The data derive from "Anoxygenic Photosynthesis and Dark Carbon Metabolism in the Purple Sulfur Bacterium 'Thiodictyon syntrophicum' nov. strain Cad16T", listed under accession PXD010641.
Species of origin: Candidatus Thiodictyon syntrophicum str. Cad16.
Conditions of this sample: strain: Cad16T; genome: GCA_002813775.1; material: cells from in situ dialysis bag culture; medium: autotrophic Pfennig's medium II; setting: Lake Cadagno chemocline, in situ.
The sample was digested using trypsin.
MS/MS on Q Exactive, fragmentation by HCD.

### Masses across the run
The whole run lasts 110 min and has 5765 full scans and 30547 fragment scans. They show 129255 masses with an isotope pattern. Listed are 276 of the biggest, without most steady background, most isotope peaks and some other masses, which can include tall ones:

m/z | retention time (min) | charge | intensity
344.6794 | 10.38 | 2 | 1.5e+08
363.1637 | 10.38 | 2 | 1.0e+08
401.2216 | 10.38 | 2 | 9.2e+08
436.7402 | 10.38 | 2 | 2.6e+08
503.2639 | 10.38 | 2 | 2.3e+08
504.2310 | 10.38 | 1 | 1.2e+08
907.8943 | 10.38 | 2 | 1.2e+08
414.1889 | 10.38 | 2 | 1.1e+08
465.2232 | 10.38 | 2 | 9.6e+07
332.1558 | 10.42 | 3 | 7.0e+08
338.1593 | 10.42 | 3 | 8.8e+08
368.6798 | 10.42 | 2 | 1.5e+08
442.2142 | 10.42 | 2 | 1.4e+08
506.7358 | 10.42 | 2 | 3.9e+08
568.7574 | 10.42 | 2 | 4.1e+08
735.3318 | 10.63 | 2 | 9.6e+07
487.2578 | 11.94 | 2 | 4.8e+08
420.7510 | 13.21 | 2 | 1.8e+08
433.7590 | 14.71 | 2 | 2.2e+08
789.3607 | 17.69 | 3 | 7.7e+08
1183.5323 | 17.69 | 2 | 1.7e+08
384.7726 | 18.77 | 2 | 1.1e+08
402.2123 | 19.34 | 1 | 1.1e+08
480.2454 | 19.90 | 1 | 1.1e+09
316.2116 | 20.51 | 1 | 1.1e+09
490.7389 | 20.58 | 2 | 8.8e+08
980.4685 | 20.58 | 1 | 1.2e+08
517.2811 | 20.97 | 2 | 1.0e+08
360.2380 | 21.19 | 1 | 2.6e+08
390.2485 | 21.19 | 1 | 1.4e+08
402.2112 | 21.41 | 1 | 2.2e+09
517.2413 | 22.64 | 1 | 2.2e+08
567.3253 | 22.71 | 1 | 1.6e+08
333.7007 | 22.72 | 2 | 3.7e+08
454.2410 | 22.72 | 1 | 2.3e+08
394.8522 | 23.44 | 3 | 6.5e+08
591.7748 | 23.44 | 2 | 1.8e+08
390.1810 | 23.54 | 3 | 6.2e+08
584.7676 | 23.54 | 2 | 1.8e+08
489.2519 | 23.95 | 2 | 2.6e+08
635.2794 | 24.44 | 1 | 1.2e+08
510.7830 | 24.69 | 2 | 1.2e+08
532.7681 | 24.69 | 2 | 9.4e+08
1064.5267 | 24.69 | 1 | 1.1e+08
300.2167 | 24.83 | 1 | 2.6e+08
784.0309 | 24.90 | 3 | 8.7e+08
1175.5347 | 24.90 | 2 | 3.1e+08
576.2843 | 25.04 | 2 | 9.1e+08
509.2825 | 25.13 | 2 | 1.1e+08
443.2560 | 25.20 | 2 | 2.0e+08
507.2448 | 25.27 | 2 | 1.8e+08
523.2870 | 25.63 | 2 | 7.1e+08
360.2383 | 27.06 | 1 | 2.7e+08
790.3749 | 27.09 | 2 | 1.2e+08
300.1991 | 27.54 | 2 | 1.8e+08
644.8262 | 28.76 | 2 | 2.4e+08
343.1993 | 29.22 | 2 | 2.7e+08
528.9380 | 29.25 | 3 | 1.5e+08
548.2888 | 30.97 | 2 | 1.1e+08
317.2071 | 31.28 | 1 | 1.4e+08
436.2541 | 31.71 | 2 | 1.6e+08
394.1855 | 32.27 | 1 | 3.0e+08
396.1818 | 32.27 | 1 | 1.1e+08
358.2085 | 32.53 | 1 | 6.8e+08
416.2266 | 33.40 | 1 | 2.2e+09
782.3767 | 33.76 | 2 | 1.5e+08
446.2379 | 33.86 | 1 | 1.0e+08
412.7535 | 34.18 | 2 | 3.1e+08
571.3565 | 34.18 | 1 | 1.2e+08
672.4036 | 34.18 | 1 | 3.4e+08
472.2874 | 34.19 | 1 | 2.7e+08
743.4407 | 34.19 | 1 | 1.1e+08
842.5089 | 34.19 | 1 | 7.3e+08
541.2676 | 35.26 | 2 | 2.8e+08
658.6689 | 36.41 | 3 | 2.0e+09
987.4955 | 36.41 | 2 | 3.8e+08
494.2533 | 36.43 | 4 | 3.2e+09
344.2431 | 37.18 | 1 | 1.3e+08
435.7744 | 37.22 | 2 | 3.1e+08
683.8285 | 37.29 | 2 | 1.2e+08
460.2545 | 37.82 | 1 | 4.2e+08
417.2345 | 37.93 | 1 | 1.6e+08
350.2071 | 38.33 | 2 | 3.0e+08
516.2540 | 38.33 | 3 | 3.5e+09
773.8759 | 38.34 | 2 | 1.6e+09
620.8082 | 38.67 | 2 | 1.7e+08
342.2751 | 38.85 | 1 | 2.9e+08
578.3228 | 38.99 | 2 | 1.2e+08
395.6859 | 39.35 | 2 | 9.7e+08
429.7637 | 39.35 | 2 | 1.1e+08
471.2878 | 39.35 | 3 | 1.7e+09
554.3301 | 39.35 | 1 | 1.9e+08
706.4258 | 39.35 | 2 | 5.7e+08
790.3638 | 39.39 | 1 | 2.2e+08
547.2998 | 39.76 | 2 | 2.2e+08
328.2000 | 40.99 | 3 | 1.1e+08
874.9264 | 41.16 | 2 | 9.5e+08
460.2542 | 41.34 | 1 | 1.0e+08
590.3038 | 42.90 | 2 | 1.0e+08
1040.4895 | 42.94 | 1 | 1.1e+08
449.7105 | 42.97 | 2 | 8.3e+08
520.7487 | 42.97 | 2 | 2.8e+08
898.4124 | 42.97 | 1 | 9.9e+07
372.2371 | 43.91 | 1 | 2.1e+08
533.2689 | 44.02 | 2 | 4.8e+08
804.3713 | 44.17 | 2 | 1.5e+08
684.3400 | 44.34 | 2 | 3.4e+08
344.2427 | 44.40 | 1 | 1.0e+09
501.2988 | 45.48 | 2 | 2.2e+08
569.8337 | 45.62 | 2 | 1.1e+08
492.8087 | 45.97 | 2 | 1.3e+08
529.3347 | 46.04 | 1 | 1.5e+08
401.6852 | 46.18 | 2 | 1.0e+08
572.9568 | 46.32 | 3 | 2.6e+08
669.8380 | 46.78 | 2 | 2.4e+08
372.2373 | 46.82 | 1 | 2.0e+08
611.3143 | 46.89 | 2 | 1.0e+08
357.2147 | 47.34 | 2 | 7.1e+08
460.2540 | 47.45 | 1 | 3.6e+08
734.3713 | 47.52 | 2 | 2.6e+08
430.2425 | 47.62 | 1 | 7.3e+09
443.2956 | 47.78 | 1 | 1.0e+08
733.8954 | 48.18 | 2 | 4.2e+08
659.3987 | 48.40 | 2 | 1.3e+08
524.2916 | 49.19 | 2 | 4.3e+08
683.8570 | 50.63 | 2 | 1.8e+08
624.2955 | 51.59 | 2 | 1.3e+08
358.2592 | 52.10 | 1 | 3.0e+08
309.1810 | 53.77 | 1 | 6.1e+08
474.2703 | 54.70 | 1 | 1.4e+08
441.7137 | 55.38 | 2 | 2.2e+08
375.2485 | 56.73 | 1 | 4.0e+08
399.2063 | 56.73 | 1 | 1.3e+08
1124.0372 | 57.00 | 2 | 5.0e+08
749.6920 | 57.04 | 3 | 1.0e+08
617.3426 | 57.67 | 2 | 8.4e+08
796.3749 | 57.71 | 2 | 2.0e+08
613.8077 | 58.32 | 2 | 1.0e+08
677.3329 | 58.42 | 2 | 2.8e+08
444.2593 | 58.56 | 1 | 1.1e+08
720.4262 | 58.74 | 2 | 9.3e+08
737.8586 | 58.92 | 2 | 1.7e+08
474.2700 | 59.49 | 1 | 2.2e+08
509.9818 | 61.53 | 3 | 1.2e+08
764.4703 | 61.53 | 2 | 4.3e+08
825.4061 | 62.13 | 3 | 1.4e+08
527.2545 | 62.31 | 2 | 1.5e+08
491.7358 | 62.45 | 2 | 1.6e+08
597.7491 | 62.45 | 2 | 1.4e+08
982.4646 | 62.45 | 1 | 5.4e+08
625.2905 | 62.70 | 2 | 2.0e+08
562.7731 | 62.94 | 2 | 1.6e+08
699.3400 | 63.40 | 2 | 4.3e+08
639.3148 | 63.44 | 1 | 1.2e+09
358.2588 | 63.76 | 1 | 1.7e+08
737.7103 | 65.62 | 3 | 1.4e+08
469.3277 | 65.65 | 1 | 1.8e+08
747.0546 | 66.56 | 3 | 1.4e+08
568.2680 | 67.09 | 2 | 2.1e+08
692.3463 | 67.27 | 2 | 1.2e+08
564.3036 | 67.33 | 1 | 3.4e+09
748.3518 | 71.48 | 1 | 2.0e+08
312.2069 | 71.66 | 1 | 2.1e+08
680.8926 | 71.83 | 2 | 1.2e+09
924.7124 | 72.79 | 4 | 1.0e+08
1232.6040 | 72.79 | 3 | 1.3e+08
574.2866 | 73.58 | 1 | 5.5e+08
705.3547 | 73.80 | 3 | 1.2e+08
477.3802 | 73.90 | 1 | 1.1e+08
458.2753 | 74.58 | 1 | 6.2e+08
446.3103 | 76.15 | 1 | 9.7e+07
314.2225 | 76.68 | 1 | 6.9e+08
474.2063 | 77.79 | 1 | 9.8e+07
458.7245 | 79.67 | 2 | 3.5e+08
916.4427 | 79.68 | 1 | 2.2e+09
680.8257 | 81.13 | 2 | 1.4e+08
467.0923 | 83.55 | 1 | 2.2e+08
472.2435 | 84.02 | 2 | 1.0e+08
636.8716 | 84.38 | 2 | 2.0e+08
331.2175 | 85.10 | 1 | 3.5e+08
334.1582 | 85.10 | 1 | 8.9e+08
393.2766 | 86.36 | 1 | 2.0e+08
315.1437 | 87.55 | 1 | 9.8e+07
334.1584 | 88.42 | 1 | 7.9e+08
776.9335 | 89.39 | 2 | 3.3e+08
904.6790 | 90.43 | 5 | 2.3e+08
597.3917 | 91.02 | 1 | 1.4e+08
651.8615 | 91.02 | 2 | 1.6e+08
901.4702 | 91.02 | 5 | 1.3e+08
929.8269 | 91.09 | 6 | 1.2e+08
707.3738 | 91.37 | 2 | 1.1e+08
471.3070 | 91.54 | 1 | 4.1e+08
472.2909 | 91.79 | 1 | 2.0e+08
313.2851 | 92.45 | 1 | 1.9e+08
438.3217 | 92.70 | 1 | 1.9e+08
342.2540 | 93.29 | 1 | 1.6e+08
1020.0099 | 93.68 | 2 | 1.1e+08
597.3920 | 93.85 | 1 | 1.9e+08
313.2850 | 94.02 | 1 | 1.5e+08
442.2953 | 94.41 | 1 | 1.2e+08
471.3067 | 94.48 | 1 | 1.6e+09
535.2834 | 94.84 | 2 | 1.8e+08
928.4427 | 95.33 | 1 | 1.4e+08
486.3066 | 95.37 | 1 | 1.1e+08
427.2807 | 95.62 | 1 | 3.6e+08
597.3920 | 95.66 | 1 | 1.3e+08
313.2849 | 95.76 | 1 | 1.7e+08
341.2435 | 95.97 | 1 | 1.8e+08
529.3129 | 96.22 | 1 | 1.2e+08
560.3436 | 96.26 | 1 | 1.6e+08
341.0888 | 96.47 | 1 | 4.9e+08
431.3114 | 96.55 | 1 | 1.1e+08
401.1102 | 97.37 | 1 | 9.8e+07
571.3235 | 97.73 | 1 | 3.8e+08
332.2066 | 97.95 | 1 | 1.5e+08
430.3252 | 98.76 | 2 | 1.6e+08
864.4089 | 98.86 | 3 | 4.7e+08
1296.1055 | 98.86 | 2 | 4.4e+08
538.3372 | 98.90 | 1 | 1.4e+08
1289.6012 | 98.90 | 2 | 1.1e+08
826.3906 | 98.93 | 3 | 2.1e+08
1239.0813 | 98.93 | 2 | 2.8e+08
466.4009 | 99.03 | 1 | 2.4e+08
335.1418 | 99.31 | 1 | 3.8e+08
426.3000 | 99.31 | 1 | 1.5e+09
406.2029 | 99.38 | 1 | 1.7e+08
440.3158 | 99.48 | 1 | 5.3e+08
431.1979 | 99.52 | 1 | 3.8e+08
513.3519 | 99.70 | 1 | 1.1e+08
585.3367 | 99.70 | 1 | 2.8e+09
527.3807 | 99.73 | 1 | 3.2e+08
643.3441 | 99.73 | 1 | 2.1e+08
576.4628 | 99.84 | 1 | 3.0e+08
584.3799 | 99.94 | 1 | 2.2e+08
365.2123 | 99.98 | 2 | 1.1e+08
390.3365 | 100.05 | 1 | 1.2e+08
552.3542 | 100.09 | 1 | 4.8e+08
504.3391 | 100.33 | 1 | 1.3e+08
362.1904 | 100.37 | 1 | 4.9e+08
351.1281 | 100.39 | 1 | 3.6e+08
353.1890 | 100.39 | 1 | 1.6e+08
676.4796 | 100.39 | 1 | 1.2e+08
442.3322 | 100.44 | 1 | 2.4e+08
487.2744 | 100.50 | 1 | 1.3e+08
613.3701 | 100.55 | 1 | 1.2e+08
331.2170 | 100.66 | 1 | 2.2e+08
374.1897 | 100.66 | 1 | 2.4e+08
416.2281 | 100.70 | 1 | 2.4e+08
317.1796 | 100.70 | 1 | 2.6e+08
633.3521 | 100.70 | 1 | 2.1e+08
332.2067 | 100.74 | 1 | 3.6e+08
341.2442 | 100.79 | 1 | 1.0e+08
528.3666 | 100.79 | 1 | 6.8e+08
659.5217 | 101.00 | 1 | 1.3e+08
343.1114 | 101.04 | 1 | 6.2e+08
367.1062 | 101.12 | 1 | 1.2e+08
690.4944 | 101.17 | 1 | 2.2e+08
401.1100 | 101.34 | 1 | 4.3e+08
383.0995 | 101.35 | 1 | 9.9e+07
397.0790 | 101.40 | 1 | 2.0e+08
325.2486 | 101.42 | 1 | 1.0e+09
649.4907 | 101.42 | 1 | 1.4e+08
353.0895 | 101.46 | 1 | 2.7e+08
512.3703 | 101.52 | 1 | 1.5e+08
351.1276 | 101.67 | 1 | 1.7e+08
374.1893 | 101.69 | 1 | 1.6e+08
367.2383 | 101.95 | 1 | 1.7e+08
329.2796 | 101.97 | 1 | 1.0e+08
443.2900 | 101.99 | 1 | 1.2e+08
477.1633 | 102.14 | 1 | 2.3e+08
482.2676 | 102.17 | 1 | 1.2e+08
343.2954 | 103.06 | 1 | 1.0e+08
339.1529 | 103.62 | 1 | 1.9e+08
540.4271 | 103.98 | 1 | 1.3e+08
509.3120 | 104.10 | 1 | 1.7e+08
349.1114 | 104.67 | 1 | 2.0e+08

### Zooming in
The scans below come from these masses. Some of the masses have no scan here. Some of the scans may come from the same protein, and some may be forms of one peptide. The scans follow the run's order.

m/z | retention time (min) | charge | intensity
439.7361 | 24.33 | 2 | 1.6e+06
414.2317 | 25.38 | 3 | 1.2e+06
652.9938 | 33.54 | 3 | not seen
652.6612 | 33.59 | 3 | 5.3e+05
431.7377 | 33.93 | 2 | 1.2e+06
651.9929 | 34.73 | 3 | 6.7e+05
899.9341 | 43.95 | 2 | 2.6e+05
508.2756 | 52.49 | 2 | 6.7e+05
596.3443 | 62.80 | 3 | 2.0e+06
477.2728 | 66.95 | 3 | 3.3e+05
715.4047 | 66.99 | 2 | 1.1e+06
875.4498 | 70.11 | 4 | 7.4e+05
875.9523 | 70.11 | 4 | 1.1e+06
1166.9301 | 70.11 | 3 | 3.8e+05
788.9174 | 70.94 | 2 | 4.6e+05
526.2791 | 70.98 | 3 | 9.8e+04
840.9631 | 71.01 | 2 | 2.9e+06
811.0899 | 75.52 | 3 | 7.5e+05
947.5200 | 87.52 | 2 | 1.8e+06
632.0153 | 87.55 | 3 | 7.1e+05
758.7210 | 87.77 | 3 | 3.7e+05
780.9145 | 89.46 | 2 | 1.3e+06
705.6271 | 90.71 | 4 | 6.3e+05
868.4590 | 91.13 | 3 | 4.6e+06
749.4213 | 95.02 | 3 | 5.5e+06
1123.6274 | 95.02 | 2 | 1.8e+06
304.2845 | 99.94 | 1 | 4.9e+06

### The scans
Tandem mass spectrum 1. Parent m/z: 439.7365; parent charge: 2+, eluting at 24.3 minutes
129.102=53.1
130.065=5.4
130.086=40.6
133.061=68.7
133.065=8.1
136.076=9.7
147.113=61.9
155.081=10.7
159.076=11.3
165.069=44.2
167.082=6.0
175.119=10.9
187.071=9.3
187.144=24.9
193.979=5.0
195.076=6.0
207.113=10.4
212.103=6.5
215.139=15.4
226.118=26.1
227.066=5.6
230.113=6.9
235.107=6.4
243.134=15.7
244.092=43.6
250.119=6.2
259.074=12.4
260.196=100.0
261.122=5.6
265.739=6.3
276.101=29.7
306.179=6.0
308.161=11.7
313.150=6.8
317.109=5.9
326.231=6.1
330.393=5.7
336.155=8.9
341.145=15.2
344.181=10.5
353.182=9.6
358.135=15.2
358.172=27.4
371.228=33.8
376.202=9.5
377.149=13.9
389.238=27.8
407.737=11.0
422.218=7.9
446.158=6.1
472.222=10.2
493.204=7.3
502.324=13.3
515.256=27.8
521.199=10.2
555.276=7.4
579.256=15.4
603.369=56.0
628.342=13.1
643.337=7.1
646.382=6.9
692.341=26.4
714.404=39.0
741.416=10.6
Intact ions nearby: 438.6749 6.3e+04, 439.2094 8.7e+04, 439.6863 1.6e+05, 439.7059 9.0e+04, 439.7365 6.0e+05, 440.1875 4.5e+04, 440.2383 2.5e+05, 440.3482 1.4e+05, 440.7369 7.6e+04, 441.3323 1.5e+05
Explained peaks: y1-H2O 129.10, y1-NH3 130.09, y1 147.11, b2-CH4SO 212.10, b2-NH3 259.07, y2 260.20, b2 276.10, b3-CH4SO 313.15, TIE internal 344.18, y3-H2O 371.23, b3 377.15, y3 389.24, p-CH4SO 2+ 407.74, b4-H2O 472.22, y4 502.32, b5-CH4SO 555.28, y5 603.37, y6-NH3 714.40
Sequences that fit:
* M(ox)QTIELK, probability 0.99
Source protein: phosphoenolpyruvate--protein phosphotransferase (THSYN_16765, A0A2K8UBK4, Candidatus Thiodictyon)

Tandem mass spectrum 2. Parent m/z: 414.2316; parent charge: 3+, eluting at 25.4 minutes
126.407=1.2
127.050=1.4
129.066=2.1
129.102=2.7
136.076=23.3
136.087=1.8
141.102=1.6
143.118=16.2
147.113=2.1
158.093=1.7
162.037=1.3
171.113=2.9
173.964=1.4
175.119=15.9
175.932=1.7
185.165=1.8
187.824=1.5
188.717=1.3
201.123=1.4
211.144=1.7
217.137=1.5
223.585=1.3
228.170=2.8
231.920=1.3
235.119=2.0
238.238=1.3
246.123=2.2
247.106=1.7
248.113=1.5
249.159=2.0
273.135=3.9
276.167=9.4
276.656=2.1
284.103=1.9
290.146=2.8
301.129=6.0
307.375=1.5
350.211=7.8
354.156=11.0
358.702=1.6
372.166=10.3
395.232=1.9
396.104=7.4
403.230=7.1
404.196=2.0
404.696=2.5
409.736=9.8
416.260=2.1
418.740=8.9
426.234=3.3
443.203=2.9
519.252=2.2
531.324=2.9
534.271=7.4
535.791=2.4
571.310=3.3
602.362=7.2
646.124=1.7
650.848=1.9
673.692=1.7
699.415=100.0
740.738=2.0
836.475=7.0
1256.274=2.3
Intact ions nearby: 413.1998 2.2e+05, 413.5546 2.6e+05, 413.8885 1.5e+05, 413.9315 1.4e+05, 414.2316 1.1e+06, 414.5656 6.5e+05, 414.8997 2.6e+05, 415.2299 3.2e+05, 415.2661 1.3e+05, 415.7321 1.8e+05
Explained peaks: immonium Y 136.08, a2 143.12, y1-NH3 158.09, b2 171.11, y1 175.12, HP internal 235.12, YH-CO internal 273.14, YH internal 301.13, y7 2+ 350.21, AYH internal 372.17, y8-H2O 2+ 409.74, y8 2+ 418.74, PASGL internal 426.23, AAYH internal 443.20, y5 531.32, y10 2+ 535.79, y11 2+ 571.31, y6 602.36, y7 699.42, y8 836.48
Sequences that fit:
* VAAYHPASGLVR, probability 0.99
Source protein: phosphoenolpyruvate--protein phosphotransferase (THSYN_16765, A0A2K8UBK4, Candidatus Thiodictyon)

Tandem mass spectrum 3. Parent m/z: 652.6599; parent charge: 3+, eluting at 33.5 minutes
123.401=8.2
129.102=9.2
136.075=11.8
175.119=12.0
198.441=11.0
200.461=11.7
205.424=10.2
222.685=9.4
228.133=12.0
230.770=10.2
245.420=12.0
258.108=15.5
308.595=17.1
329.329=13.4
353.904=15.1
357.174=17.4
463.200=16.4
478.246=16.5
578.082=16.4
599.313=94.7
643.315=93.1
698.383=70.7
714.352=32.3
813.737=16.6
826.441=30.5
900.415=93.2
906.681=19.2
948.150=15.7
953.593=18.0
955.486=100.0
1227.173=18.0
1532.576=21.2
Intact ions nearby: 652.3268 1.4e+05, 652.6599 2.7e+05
Explained peaks: y1 175.12, VQ internal 228.13, QE internal 258.11, VQE internal 357.17, b8 2+ 478.25, b5 599.31, y5 643.32, b6 698.38, y6 714.35, b7 826.44, y8 900.42, b8 955.49
Sequences that fit:
* REEIAVQEVGEAPNQER isolated at M+2, probability 0.99
Source protein: phosphoenolpyruvate--protein phosphotransferase (THSYN_16765, A0A2K8UBK4, Candidatus Thiodictyon)

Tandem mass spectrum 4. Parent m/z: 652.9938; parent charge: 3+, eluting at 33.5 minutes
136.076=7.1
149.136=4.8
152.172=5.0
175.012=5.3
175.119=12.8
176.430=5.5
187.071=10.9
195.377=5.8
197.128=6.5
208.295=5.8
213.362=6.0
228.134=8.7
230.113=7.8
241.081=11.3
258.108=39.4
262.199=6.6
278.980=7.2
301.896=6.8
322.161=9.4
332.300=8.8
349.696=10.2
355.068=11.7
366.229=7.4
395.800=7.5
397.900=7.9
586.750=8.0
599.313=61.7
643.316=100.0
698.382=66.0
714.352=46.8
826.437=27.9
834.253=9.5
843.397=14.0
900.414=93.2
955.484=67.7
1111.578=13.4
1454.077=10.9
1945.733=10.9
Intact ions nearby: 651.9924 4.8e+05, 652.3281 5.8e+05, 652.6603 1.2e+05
Explained peaks: y1 175.12, GE internal 187.07, VQ internal 228.13, QE-CO internal 230.11, QE internal 258.11, y5 2+ 322.16, b6 2+ 349.70, b5 599.31, y5 643.32, b6 698.38, y6 714.35, b7 826.44, y7 843.40, y8 900.41, b8 955.48, b10 1111.58
Sequences that fit:
* REEIAVQEVGEAPNQER isolated at M+3, probability 0.99
Source protein: phosphoenolpyruvate--protein phosphotransferase (THSYN_16765, A0A2K8UBK4, Candidatus Thiodictyon)

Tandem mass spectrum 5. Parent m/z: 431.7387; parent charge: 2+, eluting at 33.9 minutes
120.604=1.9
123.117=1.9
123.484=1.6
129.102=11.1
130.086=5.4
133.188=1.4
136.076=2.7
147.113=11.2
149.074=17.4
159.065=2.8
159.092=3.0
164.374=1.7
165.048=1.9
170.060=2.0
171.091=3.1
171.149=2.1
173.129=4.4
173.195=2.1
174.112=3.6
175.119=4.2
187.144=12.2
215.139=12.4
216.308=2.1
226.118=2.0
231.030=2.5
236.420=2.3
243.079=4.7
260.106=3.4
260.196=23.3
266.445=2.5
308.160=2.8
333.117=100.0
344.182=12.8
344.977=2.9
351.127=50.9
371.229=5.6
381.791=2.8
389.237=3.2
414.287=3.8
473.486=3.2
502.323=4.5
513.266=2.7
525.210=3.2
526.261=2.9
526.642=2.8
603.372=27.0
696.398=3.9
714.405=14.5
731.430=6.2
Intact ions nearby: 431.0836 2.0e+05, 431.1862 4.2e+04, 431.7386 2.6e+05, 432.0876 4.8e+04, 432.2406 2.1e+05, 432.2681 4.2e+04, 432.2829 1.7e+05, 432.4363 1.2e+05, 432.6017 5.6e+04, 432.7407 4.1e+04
Compared with scan 1, the neutral mass is about 16.00 Da lighter. The peaks in common include that scan's y1, y2, y3, y4 and y5. Moved by the same mass: that scan's b2 to 260.11.
Explained peaks: y1-H2O 129.10, y1-NH3 130.09, y1 147.11, b2-NH3 243.08, b2 260.11, y2 260.20, TIE internal 344.18, y3-H2O 371.23, y3 389.24, y4 502.32, y5 603.37, y6-NH3 714.41, y6 731.43
Sequences that fit:
* MQTIELK, probability 0.99
Source protein: phosphoenolpyruvate--protein phosphotransferase (THSYN_16765, A0A2K8UBK4, Candidatus Thiodictyon)

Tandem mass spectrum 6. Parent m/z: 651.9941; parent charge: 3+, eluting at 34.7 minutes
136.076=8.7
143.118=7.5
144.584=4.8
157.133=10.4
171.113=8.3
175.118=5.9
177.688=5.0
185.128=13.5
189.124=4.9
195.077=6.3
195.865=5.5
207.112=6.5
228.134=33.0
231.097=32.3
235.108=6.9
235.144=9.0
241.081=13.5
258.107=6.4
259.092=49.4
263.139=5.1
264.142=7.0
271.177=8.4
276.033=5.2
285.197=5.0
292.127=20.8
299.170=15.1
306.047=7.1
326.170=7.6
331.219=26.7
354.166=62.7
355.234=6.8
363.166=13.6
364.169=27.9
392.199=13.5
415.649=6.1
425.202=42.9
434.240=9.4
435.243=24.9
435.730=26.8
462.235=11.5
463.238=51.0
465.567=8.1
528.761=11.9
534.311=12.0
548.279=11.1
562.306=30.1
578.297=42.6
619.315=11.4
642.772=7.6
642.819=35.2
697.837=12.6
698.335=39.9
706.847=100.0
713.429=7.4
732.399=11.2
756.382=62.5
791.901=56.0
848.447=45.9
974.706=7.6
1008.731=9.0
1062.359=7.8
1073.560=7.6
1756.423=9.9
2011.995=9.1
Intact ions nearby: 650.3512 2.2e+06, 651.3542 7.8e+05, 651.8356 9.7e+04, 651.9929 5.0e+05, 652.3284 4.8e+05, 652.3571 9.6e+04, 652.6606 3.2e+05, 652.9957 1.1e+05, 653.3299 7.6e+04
Explained peaks: AV-CO internal 143.12, IA-CO internal 157.13, AV internal 171.11, y1 175.12, IA internal 185.13, VQ internal 228.13, a2 231.10, b2-H2O 241.08, QE internal 258.11, b2 259.09, AVQ internal 299.17, y2 331.22, b3-H2O 354.17, b4-H2O 425.20, y7 2+ 435.73, y9 2+ 528.76, y10 2+ 578.30, y11 2+ 642.82, y12-H2O 2+ 697.84, y12-NH3 2+ 698.34, y12 2+ 706.85, y13 2+ 756.38, y14 2+ 791.90, y15 2+ 848.45
Sequences that fit:
* EEIAVQEVGEAPNQERR, probability 0.99
Source protein: phosphoenolpyruvate--protein phosphotransferase (THSYN_16765, A0A2K8UBK4, Candidatus Thiodictyon)

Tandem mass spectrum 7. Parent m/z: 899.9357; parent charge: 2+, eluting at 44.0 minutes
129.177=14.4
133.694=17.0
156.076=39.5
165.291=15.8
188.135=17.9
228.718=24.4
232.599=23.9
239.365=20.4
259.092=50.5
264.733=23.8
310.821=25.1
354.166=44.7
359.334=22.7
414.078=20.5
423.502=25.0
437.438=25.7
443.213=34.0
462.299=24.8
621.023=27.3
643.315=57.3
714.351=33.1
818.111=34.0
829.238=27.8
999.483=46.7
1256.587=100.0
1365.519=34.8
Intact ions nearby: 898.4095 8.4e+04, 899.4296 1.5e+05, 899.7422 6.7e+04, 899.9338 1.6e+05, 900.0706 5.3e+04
Explained peaks: b2 259.09, b3-H2O 354.17, b4 443.21, y5 643.32, y6 714.35, y9 999.48, y11 1256.59
Sequences that fit:
* EEIAVQEVGEAPNQER isolated at M+1, probability 0.90
Source protein: phosphoenolpyruvate--protein phosphotransferase (THSYN_16765, A0A2K8UBK4, Candidatus Thiodictyon)

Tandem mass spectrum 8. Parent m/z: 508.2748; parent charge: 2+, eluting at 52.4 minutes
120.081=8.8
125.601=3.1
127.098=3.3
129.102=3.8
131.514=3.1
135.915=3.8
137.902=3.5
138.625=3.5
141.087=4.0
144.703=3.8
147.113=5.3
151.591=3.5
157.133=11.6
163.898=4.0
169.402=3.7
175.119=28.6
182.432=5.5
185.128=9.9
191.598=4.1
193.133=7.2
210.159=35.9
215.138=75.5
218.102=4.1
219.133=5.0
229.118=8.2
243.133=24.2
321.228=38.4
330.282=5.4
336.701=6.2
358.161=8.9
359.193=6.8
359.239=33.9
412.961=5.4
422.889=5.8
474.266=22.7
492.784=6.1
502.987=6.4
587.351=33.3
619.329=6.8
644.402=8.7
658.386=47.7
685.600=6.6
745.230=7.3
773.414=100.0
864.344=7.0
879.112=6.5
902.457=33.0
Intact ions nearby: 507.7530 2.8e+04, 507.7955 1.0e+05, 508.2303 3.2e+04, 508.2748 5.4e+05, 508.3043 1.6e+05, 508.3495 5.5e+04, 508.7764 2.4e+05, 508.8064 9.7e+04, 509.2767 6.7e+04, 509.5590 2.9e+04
Explained peaks: AL-CO internal 157.13, y1 175.12, AL internal 185.13, a2 215.14, LD internal 229.12, b2 243.13, b3 358.16, y3 359.24, y4 474.27, y5 587.35, y6 658.39, y7 773.41, y8 902.46
Sequences that fit:
* LEDALDLAR, probability 0.99
Source protein: phosphoenolpyruvate--protein phosphotransferase (THSYN_16765, A0A2K8UBK4, Candidatus Thiodictyon)

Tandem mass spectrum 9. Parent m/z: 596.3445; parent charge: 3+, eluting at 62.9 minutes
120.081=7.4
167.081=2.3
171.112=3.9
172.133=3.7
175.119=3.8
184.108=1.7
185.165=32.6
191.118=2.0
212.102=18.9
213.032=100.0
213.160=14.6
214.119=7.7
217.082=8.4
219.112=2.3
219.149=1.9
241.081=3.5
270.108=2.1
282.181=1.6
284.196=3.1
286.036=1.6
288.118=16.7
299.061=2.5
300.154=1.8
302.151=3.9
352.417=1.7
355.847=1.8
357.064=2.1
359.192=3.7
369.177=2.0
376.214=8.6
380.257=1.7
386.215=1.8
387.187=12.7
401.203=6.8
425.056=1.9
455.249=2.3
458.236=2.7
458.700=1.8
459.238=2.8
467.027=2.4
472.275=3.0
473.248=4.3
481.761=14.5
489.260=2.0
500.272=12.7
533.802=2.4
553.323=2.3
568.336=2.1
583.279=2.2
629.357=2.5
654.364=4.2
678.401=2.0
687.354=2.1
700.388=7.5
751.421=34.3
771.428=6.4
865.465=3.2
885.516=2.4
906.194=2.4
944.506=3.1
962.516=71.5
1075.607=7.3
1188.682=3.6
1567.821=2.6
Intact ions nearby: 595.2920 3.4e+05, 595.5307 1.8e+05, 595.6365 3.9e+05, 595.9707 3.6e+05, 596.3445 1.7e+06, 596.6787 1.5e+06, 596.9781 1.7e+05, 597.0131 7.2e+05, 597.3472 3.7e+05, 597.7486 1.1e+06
Explained peaks: AV internal 171.11, y1 175.12, PN-CO internal 184.11, a2 185.17, PN internal 212.10, b2 213.16, SE internal 217.08, SEA-H2O internal 270.11, b3-H2O 282.18, AVL internal 284.20, SEA internal 288.12, EAV internal 300.15, y7 2+ 376.21, SEAV internal 387.19, ISEA internal 401.20, a5 472.28, y9-NH3 2+ 473.25, y9 2+ 481.76, b5 500.27, y5 553.32, y6 654.36, y7 751.42, y8 865.47, y9-H2O 944.51, y9 962.52, y10 1075.61, y11 1188.68
Sequences that fit:
* VISEAVLIPNPTGLHAR, probability 0.99
Source protein: phosphoenolpyruvate--protein phosphotransferase (THSYN_16765, A0A2K8UBK4, Candidatus Thiodictyon)

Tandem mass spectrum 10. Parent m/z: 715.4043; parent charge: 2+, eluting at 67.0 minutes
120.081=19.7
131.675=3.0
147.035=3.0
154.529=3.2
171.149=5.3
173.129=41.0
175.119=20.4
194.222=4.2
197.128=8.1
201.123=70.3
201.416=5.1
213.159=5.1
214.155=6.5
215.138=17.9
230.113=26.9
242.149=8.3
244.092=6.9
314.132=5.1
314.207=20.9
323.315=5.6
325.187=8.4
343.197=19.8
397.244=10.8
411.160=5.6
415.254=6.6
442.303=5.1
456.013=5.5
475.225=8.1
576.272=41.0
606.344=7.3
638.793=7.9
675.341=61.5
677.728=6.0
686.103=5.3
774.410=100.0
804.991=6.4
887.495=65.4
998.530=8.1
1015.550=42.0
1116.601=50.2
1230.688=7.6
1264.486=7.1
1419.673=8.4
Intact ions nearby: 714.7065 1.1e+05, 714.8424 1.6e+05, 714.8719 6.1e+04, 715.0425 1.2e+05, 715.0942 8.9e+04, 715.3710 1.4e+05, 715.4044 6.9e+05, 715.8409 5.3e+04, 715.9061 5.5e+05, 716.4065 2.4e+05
Explained peaks: a2 173.13, y1 175.12, LT-H2O internal 197.13, b2 201.12, IV internal 213.16, QI-CO internal 214.16, LT internal 215.14, TQ internal 230.11, QI internal 242.15, b3 314.21, LTQ-H2O internal 325.19, LTQ internal 343.20, b4-H2O 397.24, b4 415.25, y4 475.23, y5 576.27, y11-H2O 2+ 606.34, y6 675.34, y7 774.41, y8 887.50, y9-NH3 998.53, y9 1015.55, y10 1116.60
Sequences that fit:
* SLLTQIVVTNGER, probability 0.99
Source protein: phosphoenolpyruvate--protein phosphotransferase (THSYN_16765, A0A2K8UBK4, Candidatus Thiodictyon)

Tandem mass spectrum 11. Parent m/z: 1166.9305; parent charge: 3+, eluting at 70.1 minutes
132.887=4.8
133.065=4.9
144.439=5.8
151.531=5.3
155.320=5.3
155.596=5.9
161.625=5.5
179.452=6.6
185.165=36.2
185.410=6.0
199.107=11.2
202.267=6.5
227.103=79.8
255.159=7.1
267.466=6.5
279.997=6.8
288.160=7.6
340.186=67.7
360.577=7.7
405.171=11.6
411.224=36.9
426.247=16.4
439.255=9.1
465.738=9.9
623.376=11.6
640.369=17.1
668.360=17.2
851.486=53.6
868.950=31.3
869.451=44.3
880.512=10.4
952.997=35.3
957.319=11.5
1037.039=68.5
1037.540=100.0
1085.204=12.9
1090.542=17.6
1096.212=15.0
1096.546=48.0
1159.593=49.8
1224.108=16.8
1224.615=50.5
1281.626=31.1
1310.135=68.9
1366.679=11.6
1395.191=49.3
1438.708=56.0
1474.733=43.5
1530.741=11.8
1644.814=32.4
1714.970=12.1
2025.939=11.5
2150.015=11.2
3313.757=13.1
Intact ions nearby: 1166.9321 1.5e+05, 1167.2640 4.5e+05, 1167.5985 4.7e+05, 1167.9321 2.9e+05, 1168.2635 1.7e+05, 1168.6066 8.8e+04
Explained peaks: a2 185.17, TP internal 199.11, PE internal 227.10, PEL internal 340.19, PELA internal 411.22, y8 2+ 426.25, b4 439.26, b6 623.38, y8 851.49, y17 2+ 868.95, y17 2+ M+1 869.45, b9 880.51, y19 2+ 953.00, y21 2+ 1037.04, y10 1037.54, y34 3+ 1096.21, y34 3+ M+1 1096.55, y24 2+ 1159.59, y25 2+ 1224.11, y26 2+ 1281.63, y27 2+ 1310.14, y28 2+ 1366.68, y29 2+ 1395.19, y30 2+ 1438.71
Sequences that fit:
* LVPELASGLGDEGSTPAPAPATTEISADSAPAPRPR, probability 0.90
Source protein: phosphoenolpyruvate--protein phosphotransferase (THSYN_16765, A0A2K8UBK4, Candidatus Thiodictyon)

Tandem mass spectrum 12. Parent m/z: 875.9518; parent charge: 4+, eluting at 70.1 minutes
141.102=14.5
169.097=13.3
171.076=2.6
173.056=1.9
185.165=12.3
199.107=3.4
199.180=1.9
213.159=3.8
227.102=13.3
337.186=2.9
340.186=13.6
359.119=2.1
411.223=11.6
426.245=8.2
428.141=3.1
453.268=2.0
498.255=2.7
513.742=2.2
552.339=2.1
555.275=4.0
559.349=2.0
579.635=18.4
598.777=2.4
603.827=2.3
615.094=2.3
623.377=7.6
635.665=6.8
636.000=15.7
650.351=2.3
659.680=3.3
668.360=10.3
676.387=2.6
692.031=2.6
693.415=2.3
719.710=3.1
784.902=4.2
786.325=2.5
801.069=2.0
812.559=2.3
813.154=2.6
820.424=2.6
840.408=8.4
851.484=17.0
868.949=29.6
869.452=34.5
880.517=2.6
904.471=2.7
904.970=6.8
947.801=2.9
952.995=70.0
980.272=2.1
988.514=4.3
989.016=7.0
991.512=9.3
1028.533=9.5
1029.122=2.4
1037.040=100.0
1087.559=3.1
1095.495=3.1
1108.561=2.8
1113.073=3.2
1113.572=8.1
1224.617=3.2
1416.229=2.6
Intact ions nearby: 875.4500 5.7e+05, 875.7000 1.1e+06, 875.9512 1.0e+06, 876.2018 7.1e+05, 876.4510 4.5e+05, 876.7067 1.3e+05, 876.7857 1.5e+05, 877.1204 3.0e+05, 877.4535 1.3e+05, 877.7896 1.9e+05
Explained peaks: PA-CO internal 141.10, PA internal 169.10, GD internal 173.06, a2 185.17, TP internal 199.11, b2 213.16, PE internal 227.10, PAPA internal 337.19, PEL internal 340.19, GDEG internal 359.12, PELA internal 411.22, y8 2+ 426.25, PELAS internal 498.26, b5 552.34, PELASG internal 555.28, y17 3+ 579.64, b6 623.38, y19 3+ 635.67, y19 3+ M+1 636.00, y6-NH3 676.39, y6 693.42, y15 2+ 784.90, y16 2+ 820.42, y8 851.48, y17 2+ 868.95, y17 2+ M+1 869.45, b9 880.52, y18 2+ 904.47, y18 2+ M+1 904.97, y19 2+ 953.00, y20 2+ 988.51, y20 2+ M+1 989.02, y21-NH3 2+ 1028.53, y21 2+ 1037.04, y22 2+ 1087.56
Sequences that fit:
* LVPELASGLGDEGSTPAPAPATTEISADSAPAPRPR isolated at M+2, probability 0.90
Source protein: phosphoenolpyruvate--protein phosphotransferase (THSYN_16765, A0A2K8UBK4, Candidatus Thiodictyon)

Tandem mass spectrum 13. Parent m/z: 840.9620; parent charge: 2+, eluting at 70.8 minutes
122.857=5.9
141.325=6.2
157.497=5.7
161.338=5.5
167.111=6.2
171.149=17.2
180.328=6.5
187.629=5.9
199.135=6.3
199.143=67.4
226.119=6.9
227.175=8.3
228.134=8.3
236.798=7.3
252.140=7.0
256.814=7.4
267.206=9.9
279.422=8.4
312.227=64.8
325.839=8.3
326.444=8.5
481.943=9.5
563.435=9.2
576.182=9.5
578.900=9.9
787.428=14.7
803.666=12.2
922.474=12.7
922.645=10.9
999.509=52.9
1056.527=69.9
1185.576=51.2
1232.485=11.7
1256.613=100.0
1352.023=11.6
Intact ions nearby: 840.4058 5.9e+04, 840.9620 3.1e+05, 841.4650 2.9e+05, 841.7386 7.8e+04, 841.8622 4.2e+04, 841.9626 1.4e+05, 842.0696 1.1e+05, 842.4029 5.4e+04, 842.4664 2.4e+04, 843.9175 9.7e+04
Explained peaks: a2 171.15, b2 199.14, LI internal 227.18, b3 312.23, y7 787.43, y9 999.51, y10 1056.53, y11 1185.58, y12 1256.61
Sequences that fit:
* VVLIAEGPDAEEVIAR, probability 0.90
Source protein: phosphoenolpyruvate--protein phosphotransferase (THSYN_16765, A0A2K8UBK4, Candidatus Thiodictyon)

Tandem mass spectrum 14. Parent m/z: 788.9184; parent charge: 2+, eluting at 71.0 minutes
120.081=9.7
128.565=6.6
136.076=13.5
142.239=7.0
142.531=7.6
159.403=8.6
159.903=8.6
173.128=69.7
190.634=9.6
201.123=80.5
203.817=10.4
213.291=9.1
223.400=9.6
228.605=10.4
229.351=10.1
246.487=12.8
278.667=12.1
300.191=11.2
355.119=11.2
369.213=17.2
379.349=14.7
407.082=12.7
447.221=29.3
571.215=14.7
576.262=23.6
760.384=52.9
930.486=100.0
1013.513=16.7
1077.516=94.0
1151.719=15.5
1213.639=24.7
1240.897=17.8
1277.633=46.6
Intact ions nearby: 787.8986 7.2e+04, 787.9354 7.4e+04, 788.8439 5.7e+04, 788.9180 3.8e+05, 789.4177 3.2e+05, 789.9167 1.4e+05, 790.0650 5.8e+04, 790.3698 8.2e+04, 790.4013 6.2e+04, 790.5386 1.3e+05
Explained peaks: a2 173.13, b2 201.12, b3 300.19, b4-H2O 369.21, y4 447.22, y5 576.26, y7 760.38, y9 930.49, y10 1077.52, y12-CH4SO 1213.64, y12 1277.63
Sequences that fit:
* SLVSIM(ox)GLAIEQGDK, probability 0.99
Source protein: phosphoenolpyruvate--protein phosphotransferase (THSYN_16765, A0A2K8UBK4, Candidatus Thiodictyon)

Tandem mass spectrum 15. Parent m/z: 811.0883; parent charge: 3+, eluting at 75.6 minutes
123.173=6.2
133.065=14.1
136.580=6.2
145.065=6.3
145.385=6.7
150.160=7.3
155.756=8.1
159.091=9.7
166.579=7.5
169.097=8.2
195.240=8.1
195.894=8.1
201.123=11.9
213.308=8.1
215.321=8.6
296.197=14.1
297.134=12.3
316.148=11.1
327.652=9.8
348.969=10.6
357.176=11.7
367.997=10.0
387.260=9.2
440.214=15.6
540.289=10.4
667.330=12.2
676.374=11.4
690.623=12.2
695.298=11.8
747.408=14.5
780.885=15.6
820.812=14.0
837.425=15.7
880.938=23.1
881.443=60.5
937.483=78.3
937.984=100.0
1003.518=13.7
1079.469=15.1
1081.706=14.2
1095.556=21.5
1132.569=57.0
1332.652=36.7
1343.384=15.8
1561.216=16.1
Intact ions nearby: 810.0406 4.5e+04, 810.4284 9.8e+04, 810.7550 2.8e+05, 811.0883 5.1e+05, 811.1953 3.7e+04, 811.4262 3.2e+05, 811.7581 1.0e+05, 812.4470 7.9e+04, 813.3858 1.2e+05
Explained peaks: DTV internal 316.15, b4 357.18, b5-H2O 440.21, y6 676.37, y7 747.41, y16 2+ 780.89, y17 2+ 837.43, y18 2+ 880.94, y18 2+ M+1 881.44, y19 2+ 937.48, y19 2+ M+1 937.98, y12 1132.57, y14 1332.65
Sequences that fit:
* AGIDTVLSLDLAEGGAAEAQTSGKR isolated at M+1, probability 0.90
Source protein: phosphoenolpyruvate--protein phosphotransferase (THSYN_16765, A0A2K8UBK4, Candidatus Thiodictyon)

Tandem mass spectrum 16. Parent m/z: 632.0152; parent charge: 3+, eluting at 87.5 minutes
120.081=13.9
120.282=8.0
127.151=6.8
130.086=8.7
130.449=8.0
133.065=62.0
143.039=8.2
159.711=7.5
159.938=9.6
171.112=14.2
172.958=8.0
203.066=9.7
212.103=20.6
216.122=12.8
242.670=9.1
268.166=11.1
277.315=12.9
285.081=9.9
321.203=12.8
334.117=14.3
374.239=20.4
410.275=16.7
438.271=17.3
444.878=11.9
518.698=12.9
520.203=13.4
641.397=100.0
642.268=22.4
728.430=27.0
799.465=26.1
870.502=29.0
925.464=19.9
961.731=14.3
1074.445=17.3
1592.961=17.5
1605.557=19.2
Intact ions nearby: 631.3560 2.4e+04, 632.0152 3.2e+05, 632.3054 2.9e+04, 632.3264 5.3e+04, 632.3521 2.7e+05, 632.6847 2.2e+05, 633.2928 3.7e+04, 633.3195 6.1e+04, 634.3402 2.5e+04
Explained peaks: y1-NH3 130.09, LG internal 171.11, b2 203.07, PN internal 212.10, PGL internal 268.17, y7 2+ 321.20, y4 374.24, PNLL internal 438.27, y7 641.40, b6 642.27, y8 728.43, y9 799.47, y10 870.50, b9 925.46
Sequences that fit:
* SDDPNLLLGVAASPGLAVGK, probability 0.90
Source protein: phosphoenolpyruvate--protein phosphotransferase (THSYN_16765, A0A2K8UBK4, Candidatus Thiodictyon)

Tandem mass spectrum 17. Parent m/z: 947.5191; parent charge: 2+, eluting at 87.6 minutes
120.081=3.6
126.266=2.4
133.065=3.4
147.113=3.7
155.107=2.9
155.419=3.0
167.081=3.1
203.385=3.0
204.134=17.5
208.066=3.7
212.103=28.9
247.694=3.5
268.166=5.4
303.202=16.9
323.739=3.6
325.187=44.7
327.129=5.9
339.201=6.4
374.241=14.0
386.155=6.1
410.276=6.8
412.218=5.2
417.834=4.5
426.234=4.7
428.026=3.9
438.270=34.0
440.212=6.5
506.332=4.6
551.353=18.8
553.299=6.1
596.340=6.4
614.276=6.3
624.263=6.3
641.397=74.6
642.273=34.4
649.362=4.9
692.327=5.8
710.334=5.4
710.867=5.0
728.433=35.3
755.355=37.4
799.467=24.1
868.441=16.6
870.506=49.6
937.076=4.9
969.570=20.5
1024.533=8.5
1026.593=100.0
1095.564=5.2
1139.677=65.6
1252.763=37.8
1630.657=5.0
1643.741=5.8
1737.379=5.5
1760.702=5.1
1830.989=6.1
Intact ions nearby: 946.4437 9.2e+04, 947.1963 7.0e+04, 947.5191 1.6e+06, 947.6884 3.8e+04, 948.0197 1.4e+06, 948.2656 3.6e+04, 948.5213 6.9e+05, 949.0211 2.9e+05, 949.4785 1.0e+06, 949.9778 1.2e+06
The same neutral mass as scan 16, in a different charge state and at about the same time. The peaks in common include that scan's b6, y4, y7, y8, y9 and y10.
Explained peaks: y1 147.11, y2 204.13, PN internal 212.10, PGL internal 268.17, y3 303.20, PNL internal 325.19, DPN internal 327.13, PGLA internal 339.20, y4 374.24, PNLL internal 438.27, DPNL internal 440.21, PNLLL internal 551.35, a6 614.28, b6-H2O 624.26, y7 641.40, b6 642.27, y8 728.43, b7 755.36, y9 799.47, b8 868.44, y10 870.51, y11 969.57, b10 1024.53, y12 1026.59, b11 1095.56, y13 1139.68, y14 1252.76
Sequences that fit:
* SDDPNLLLGVAASPGLAVGK, probability 0.99
Source protein: phosphoenolpyruvate--protein phosphotransferase (THSYN_16765, A0A2K8UBK4, Candidatus Thiodictyon)

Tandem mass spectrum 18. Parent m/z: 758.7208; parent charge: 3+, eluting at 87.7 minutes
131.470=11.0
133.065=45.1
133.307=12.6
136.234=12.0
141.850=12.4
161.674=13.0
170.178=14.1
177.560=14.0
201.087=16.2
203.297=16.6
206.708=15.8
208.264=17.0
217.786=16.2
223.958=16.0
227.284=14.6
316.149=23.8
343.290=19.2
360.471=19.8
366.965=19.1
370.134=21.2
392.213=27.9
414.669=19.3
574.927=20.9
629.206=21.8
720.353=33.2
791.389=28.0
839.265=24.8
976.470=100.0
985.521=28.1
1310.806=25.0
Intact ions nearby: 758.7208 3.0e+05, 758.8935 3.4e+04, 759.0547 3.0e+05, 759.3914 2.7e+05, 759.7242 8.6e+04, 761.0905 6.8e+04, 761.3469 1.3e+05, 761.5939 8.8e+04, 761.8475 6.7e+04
Explained peaks: DTV internal 316.15, y4 392.21, y7 720.35, y8 791.39, y11 976.47, b10 985.52
Sequences that fit:
* AGIDTVLSLDLAEGGAAEAQTSGK, probability 0.60
Source protein: phosphoenolpyruvate--protein phosphotransferase (THSYN_16765, A0A2K8UBK4, Candidatus Thiodictyon), if the peptide is right

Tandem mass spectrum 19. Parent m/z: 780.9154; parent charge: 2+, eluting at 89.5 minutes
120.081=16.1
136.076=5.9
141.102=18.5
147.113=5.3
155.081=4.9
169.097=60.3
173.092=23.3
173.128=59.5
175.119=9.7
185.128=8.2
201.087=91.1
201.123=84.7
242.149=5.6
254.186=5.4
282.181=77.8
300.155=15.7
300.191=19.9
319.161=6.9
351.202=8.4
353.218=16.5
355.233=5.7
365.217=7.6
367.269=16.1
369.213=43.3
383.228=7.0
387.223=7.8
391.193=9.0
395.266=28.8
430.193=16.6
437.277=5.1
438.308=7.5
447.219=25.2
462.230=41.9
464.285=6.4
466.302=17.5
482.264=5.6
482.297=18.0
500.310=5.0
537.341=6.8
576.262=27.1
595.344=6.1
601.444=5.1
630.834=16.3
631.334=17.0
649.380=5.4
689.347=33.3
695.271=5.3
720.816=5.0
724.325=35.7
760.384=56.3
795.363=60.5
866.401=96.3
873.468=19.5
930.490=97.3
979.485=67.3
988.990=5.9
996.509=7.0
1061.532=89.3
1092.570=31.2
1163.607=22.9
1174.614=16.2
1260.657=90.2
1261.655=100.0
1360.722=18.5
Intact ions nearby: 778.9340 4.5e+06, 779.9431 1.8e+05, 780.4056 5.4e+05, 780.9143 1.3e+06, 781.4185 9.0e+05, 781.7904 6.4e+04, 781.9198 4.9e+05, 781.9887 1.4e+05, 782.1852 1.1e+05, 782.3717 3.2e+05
Against scan 14, this peptide measures about 16.01 Da lighter. Shared peaks include that scan's b2, b3, y4, y5, y7 and y9. Moved by the same mass: that scan's y10 to 1061.53, y12 to 1261.66.
Explained peaks: y1 147.11, a2 173.13, LA internal 185.13, b2 201.12, GLA internal 242.15, b3-H2O 282.18, b3 300.19, y3 319.16, GLAI internal 355.23, b4-H2O 369.21, b4 387.22, y4-NH3 430.19, y4 447.22, b5-H2O 482.30, b5 500.31, y5 576.26, y6 689.35, y7 760.38, y8 873.47, y9 930.49, y10 1061.53, y11 1174.61, y12 1261.66, y13 1360.72
Sequences that fit:
* SLVSIMGLAIEQGDK, probability 0.90
Source protein: phosphoenolpyruvate--protein phosphotransferase (THSYN_16765, A0A2K8UBK4, Candidatus Thiodictyon)

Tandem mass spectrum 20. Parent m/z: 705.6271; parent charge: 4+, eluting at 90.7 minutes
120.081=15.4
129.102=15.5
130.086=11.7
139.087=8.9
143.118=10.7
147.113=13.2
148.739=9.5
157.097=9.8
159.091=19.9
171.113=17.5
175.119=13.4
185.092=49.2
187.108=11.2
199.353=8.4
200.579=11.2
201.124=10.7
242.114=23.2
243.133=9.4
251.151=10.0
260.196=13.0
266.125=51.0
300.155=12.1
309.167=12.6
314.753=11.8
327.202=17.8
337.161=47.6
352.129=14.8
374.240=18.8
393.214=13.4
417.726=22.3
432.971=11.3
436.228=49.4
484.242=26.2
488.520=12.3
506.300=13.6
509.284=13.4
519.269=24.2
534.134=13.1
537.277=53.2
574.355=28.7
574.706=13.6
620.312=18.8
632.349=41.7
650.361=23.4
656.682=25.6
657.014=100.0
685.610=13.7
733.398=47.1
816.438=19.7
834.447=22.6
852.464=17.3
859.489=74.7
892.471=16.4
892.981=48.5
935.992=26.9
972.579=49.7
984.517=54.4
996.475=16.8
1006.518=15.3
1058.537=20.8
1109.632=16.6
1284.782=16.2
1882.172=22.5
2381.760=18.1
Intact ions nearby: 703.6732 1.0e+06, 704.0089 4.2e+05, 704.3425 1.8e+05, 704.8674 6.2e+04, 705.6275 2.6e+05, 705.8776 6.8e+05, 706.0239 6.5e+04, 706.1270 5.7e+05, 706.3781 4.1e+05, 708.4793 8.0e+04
Explained peaks: y1-H2O 129.10, y1-NH3 130.09, AV-CO internal 143.12, y1 147.11, PS-CO internal 157.10, AV internal 171.11, PS internal 185.09, VT internal 201.12, PSG internal 242.11, IE internal 243.13, HI internal 251.15, y2 260.20, b3 266.13, TTP internal 300.16, a4 309.17, VNL internal 327.20, b4 337.16, y3 374.24, b9-H2O 2+ 417.73, b5 436.23, PSGIE internal 484.24, a6 509.28, b6-H2O 519.27, b6 537.28, y5 574.36, b7-H2O 632.35, b7 650.36, y18 3+ 656.68, b8-H2O 733.40, b9-H2O 834.45, b9 852.46, y8 859.49, y16 2+ 892.47, y17 2+ 935.99, y9 972.58, y18 2+ 984.52, y10 1109.63
Sequences that fit:
* AGHAVTLTTPSGIELMMHIGLDTVNLK, probability 0.99
Source protein: phosphoenolpyruvate--protein phosphotransferase (THSYN_16765, A0A2K8UBK4, Candidatus Thiodictyon)

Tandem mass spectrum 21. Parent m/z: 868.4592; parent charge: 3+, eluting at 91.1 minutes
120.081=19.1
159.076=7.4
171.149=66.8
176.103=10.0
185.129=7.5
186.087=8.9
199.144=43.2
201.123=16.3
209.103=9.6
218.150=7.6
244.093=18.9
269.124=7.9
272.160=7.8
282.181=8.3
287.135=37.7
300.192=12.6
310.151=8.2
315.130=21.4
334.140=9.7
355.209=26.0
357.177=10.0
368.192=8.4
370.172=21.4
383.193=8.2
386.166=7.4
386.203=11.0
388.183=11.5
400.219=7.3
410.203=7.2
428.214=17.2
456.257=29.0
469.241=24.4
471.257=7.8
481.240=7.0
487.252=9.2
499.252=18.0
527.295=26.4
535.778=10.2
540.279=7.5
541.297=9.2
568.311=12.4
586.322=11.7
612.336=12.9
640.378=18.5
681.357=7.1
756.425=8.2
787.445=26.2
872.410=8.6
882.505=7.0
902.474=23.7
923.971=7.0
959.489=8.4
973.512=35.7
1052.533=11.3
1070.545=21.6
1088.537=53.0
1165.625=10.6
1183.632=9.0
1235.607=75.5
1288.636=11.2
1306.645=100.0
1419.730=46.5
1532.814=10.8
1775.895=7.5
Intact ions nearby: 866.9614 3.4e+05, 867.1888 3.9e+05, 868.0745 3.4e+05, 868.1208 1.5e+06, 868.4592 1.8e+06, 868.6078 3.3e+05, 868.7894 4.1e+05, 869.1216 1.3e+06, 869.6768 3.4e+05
Explained peaks: immonium F 120.08, TG internal 159.08, a2 171.15, AL internal 185.13, GQ internal 186.09, b2 199.14, y2-NH3 201.12, HA internal 209.10, y2 218.15, AGD internal 244.09, TGQ-H2O internal 269.12, TVA internal 272.16, b3-H2O 282.18, TGQ internal 287.14, b3 300.19, ATH internal 310.15, AAGD internal 315.13, AFD internal 334.14, y3 355.21, GDAL internal 357.18, VTGQ internal 386.20, TGQT internal 388.18, QTVA internal 400.22, y4 456.26, y5 527.30, b6-H2O 568.31, b6 586.32, y6 640.38, b8 756.43, y7 787.45, y8 902.47, y18 2+ 923.97, y19 2+ 959.49, y9 973.51, b12-H2O 1052.53, b12 1070.55, y10 1088.54, b13-H2O 1165.63, b13 1183.63, y11 1235.61, y12-H2O 1288.64, y12 1306.65, y13 1419.73, y14 1532.81, y17 1775.90
Sequences that fit:
* VVTGQTVAAGDALIAFDADFLATHAK isolated at M+1, probability 0.99
Source protein: phosphoenolpyruvate--protein phosphotransferase (THSYN_16765, A0A2K8UBK4, Candidatus Thiodictyon)

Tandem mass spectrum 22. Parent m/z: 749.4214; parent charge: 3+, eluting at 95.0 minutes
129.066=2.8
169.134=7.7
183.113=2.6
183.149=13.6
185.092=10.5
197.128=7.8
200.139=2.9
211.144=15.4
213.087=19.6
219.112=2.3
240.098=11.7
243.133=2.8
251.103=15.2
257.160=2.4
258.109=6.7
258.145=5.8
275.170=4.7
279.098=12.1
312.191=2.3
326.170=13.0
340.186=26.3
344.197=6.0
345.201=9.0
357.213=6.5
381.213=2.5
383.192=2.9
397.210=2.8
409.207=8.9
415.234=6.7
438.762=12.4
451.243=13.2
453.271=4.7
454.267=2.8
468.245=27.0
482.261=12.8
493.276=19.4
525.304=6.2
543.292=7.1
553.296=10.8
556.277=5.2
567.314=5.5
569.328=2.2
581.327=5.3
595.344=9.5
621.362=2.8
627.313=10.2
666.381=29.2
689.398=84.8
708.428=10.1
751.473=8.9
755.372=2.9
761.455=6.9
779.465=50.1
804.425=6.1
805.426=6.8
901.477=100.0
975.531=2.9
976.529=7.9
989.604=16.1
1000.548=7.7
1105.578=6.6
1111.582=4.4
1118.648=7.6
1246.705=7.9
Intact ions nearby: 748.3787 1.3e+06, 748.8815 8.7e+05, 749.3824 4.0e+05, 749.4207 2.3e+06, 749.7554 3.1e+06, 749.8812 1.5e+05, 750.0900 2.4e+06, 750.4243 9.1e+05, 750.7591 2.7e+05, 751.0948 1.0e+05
Explained peaks: VP-CO internal 169.13, PL-CO internal 183.15, PD-CO internal 185.09, VP internal 197.13, PL internal 211.14, PD internal 213.09, FA internal 219.11, EQ-H2O internal 240.10, LE internal 243.13, y2-H2O 257.16, EQ internal 258.11, y2-NH3 258.15, y2 275.17, PLD internal 326.17, PLE internal 340.19, PVF internal 344.20, y6 2+ 345.20, PLDG internal 383.19, b4 397.21, VPDP internal 409.21, PVFA internal 415.23, y8 2+ 451.24, LPLE internal 453.27, PLEQ internal 468.25, PLDGV internal 482.26, y4 493.28, a6 525.30, PVFAQ internal 543.29, b6 553.30, PDPVF internal 556.28, PLEQV internal 567.31, PLDGVI internal 595.34, PDPVFA internal 627.31, b7 666.38, y6 689.40, a8 751.47, b8-H2O 761.46, b8 779.47, y7 804.43, y8 901.48, b10 989.60, y9 1000.55, y10-NH3 1111.58, b11 1118.65, b12 1246.71
Sequences that fit:
* APLDGVILPLEQVPDPVFAQK, probability 0.99
Source protein: phosphoenolpyruvate--protein phosphotransferase (THSYN_16765, A0A2K8UBK4, Candidatus Thiodictyon)

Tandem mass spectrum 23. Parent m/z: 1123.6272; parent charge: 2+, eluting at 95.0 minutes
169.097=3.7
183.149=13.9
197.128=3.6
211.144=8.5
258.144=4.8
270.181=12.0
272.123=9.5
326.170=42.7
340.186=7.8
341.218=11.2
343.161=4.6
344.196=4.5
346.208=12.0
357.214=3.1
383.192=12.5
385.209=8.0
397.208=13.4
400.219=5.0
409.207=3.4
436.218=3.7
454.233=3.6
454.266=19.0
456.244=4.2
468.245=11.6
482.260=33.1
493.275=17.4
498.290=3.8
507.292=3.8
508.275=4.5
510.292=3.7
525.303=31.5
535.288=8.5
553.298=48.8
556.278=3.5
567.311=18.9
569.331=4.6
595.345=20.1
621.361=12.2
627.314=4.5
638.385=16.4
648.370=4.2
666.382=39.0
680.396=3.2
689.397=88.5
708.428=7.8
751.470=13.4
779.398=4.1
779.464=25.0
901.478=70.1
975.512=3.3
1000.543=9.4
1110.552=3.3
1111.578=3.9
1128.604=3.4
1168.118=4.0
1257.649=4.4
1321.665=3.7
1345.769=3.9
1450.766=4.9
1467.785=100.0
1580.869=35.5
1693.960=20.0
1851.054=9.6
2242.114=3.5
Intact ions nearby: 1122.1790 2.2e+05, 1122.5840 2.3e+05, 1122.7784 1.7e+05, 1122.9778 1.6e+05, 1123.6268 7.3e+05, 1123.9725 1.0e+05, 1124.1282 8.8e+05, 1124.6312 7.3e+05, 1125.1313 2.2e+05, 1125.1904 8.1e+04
The same neutral mass as scan 22, at another charge and at about the same time. Recurring here: scan 22's b4, b6, b7, b8, y4, y6, y8 and y9.
Explained peaks: b2 169.10, PL-CO internal 183.15, VP internal 197.13, PL internal 211.14, y2-NH3 258.14, GVI internal 270.18, DGV internal 272.12, PLD internal 326.17, PLE internal 340.19, PVF internal 344.20, y3 346.21, PLDG internal 383.19, LDGV internal 385.21, b4 397.21, VPDP internal 409.21, b5-H2O 436.22, b5 454.23, PLEQ internal 468.25, PLDGV internal 482.26, y4 493.28, a6 525.30, b6-H2O 535.29, b6 553.30, PDPVF internal 556.28, PLEQV internal 567.31, PLDGVI internal 595.35, PDPVFA internal 627.31, a7 638.39, b7-H2O 648.37, b7 666.38, y6 689.40, a8 751.47, b8 779.46, y8 901.48, y9 1000.54, y10-NH3 1111.58, y10 1128.60, y11 1257.65, b13 1345.77, y13-NH3 1450.77, y13 1467.79, y14 1580.87, y15 1693.96
Sequences that fit:
* APLDGVILPLEQVPDPVFAQK, probability 0.99
Source protein: phosphoenolpyruvate--protein phosphotransferase (THSYN_16765, A0A2K8UBK4, Candidatus Thiodictyon)

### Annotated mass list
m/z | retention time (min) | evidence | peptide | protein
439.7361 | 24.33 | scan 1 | M(ox)QTIELK | phosphoenolpyruvate--protein phosphotransferase (A0A2K8UBK4)
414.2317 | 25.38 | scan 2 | VAAYHPASGLVR | phosphoenolpyruvate--protein phosphotransferase (A0A2K8UBK4)
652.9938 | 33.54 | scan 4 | REEIAVQEVGEAPNQER isolated at M+3 | phosphoenolpyruvate--protein phosphotransferase (A0A2K8UBK4)
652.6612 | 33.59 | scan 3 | REEIAVQEVGEAPNQER isolated at M+2 | phosphoenolpyruvate--protein phosphotransferase (A0A2K8UBK4)
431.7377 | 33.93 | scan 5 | MQTIELK | phosphoenolpyruvate--protein phosphotransferase (A0A2K8UBK4)
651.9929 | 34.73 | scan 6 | EEIAVQEVGEAPNQERR | phosphoenolpyruvate--protein phosphotransferase (A0A2K8UBK4)
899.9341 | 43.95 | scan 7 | EEIAVQEVGEAPNQER isolated at M+1 | phosphoenolpyruvate--protein phosphotransferase (A0A2K8UBK4)
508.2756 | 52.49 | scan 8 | LEDALDLAR | phosphoenolpyruvate--protein phosphotransferase (A0A2K8UBK4)
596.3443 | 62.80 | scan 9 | VISEAVLIPNPTGLHAR | phosphoenolpyruvate--protein phosphotransferase (A0A2K8UBK4)
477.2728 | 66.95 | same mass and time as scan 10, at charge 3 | SLLTQIVVTNGER | phosphoenolpyruvate--protein phosphotransferase (A0A2K8UBK4)
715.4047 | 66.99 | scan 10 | SLLTQIVVTNGER | phosphoenolpyruvate--protein phosphotransferase (A0A2K8UBK4)
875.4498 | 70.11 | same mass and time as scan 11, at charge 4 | LVPELASGLGDEGSTPAPAPATTEISADSAPAPRPR | phosphoenolpyruvate--protein phosphotransferase (A0A2K8UBK4)
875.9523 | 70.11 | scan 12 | LVPELASGLGDEGSTPAPAPATTEISADSAPAPRPR isolated at M+2 | phosphoenolpyruvate--protein phosphotransferase (A0A2K8UBK4)
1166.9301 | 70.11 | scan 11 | LVPELASGLGDEGSTPAPAPATTEISADSAPAPRPR | phosphoenolpyruvate--protein phosphotransferase (A0A2K8UBK4)
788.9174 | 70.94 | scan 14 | SLVSIM(ox)GLAIEQGDK | phosphoenolpyruvate--protein phosphotransferase (A0A2K8UBK4)
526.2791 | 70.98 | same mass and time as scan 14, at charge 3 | SLVSIM(ox)GLAIEQGDK | phosphoenolpyruvate--protein phosphotransferase (A0A2K8UBK4)
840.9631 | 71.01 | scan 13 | VVLIAEGPDAEEVIAR | phosphoenolpyruvate--protein phosphotransferase (A0A2K8UBK4)
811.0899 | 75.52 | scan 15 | AGIDTVLSLDLAEGGAAEAQTSGKR isolated at M+1 | phosphoenolpyruvate--protein phosphotransferase (A0A2K8UBK4)
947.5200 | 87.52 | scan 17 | SDDPNLLLGVAASPGLAVGK | phosphoenolpyruvate--protein phosphotransferase (A0A2K8UBK4)
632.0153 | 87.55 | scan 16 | SDDPNLLLGVAASPGLAVGK | phosphoenolpyruvate--protein phosphotransferase (A0A2K8UBK4)
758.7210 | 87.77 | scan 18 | AGIDTVLSLDLAEGGAAEAQTSGK (uncertain) | phosphoenolpyruvate--protein phosphotransferase (A0A2K8UBK4), if the peptide is right
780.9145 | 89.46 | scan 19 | SLVSIMGLAIEQGDK | phosphoenolpyruvate--protein phosphotransferase (A0A2K8UBK4)
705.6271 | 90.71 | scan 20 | AGHAVTLTTPSGIELMMHIGLDTVNLK | phosphoenolpyruvate--protein phosphotransferase (A0A2K8UBK4)
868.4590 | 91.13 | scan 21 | VVTGQTVAAGDALIAFDADFLATHAK isolated at M+1 | phosphoenolpyruvate--protein phosphotransferase (A0A2K8UBK4)
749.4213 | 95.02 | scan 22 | APLDGVILPLEQVPDPVFAQK | phosphoenolpyruvate--protein phosphotransferase (A0A2K8UBK4)
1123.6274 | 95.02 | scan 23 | APLDGVILPLEQVPDPVFAQK | phosphoenolpyruvate--protein phosphotransferase (A0A2K8UBK4)
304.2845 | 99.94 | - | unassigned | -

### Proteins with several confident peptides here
- Scans 1, 2, 3, 4, 5, 6, 7, 8, 9, 10, 11, 12, 13, 14, 15, 16, 17, 19, 20, 21, 22 and 23: 16 peptides of phosphoenolpyruvate--protein phosphotransferase (THSYN_16765, A0A2K8UBK4, Candidatus Thiodictyon). These scans cover residues 1-28, 57-83, 91-183, 212-298, 304-321 and 323-331 of its 842 residues. Scan 18 may belong here too.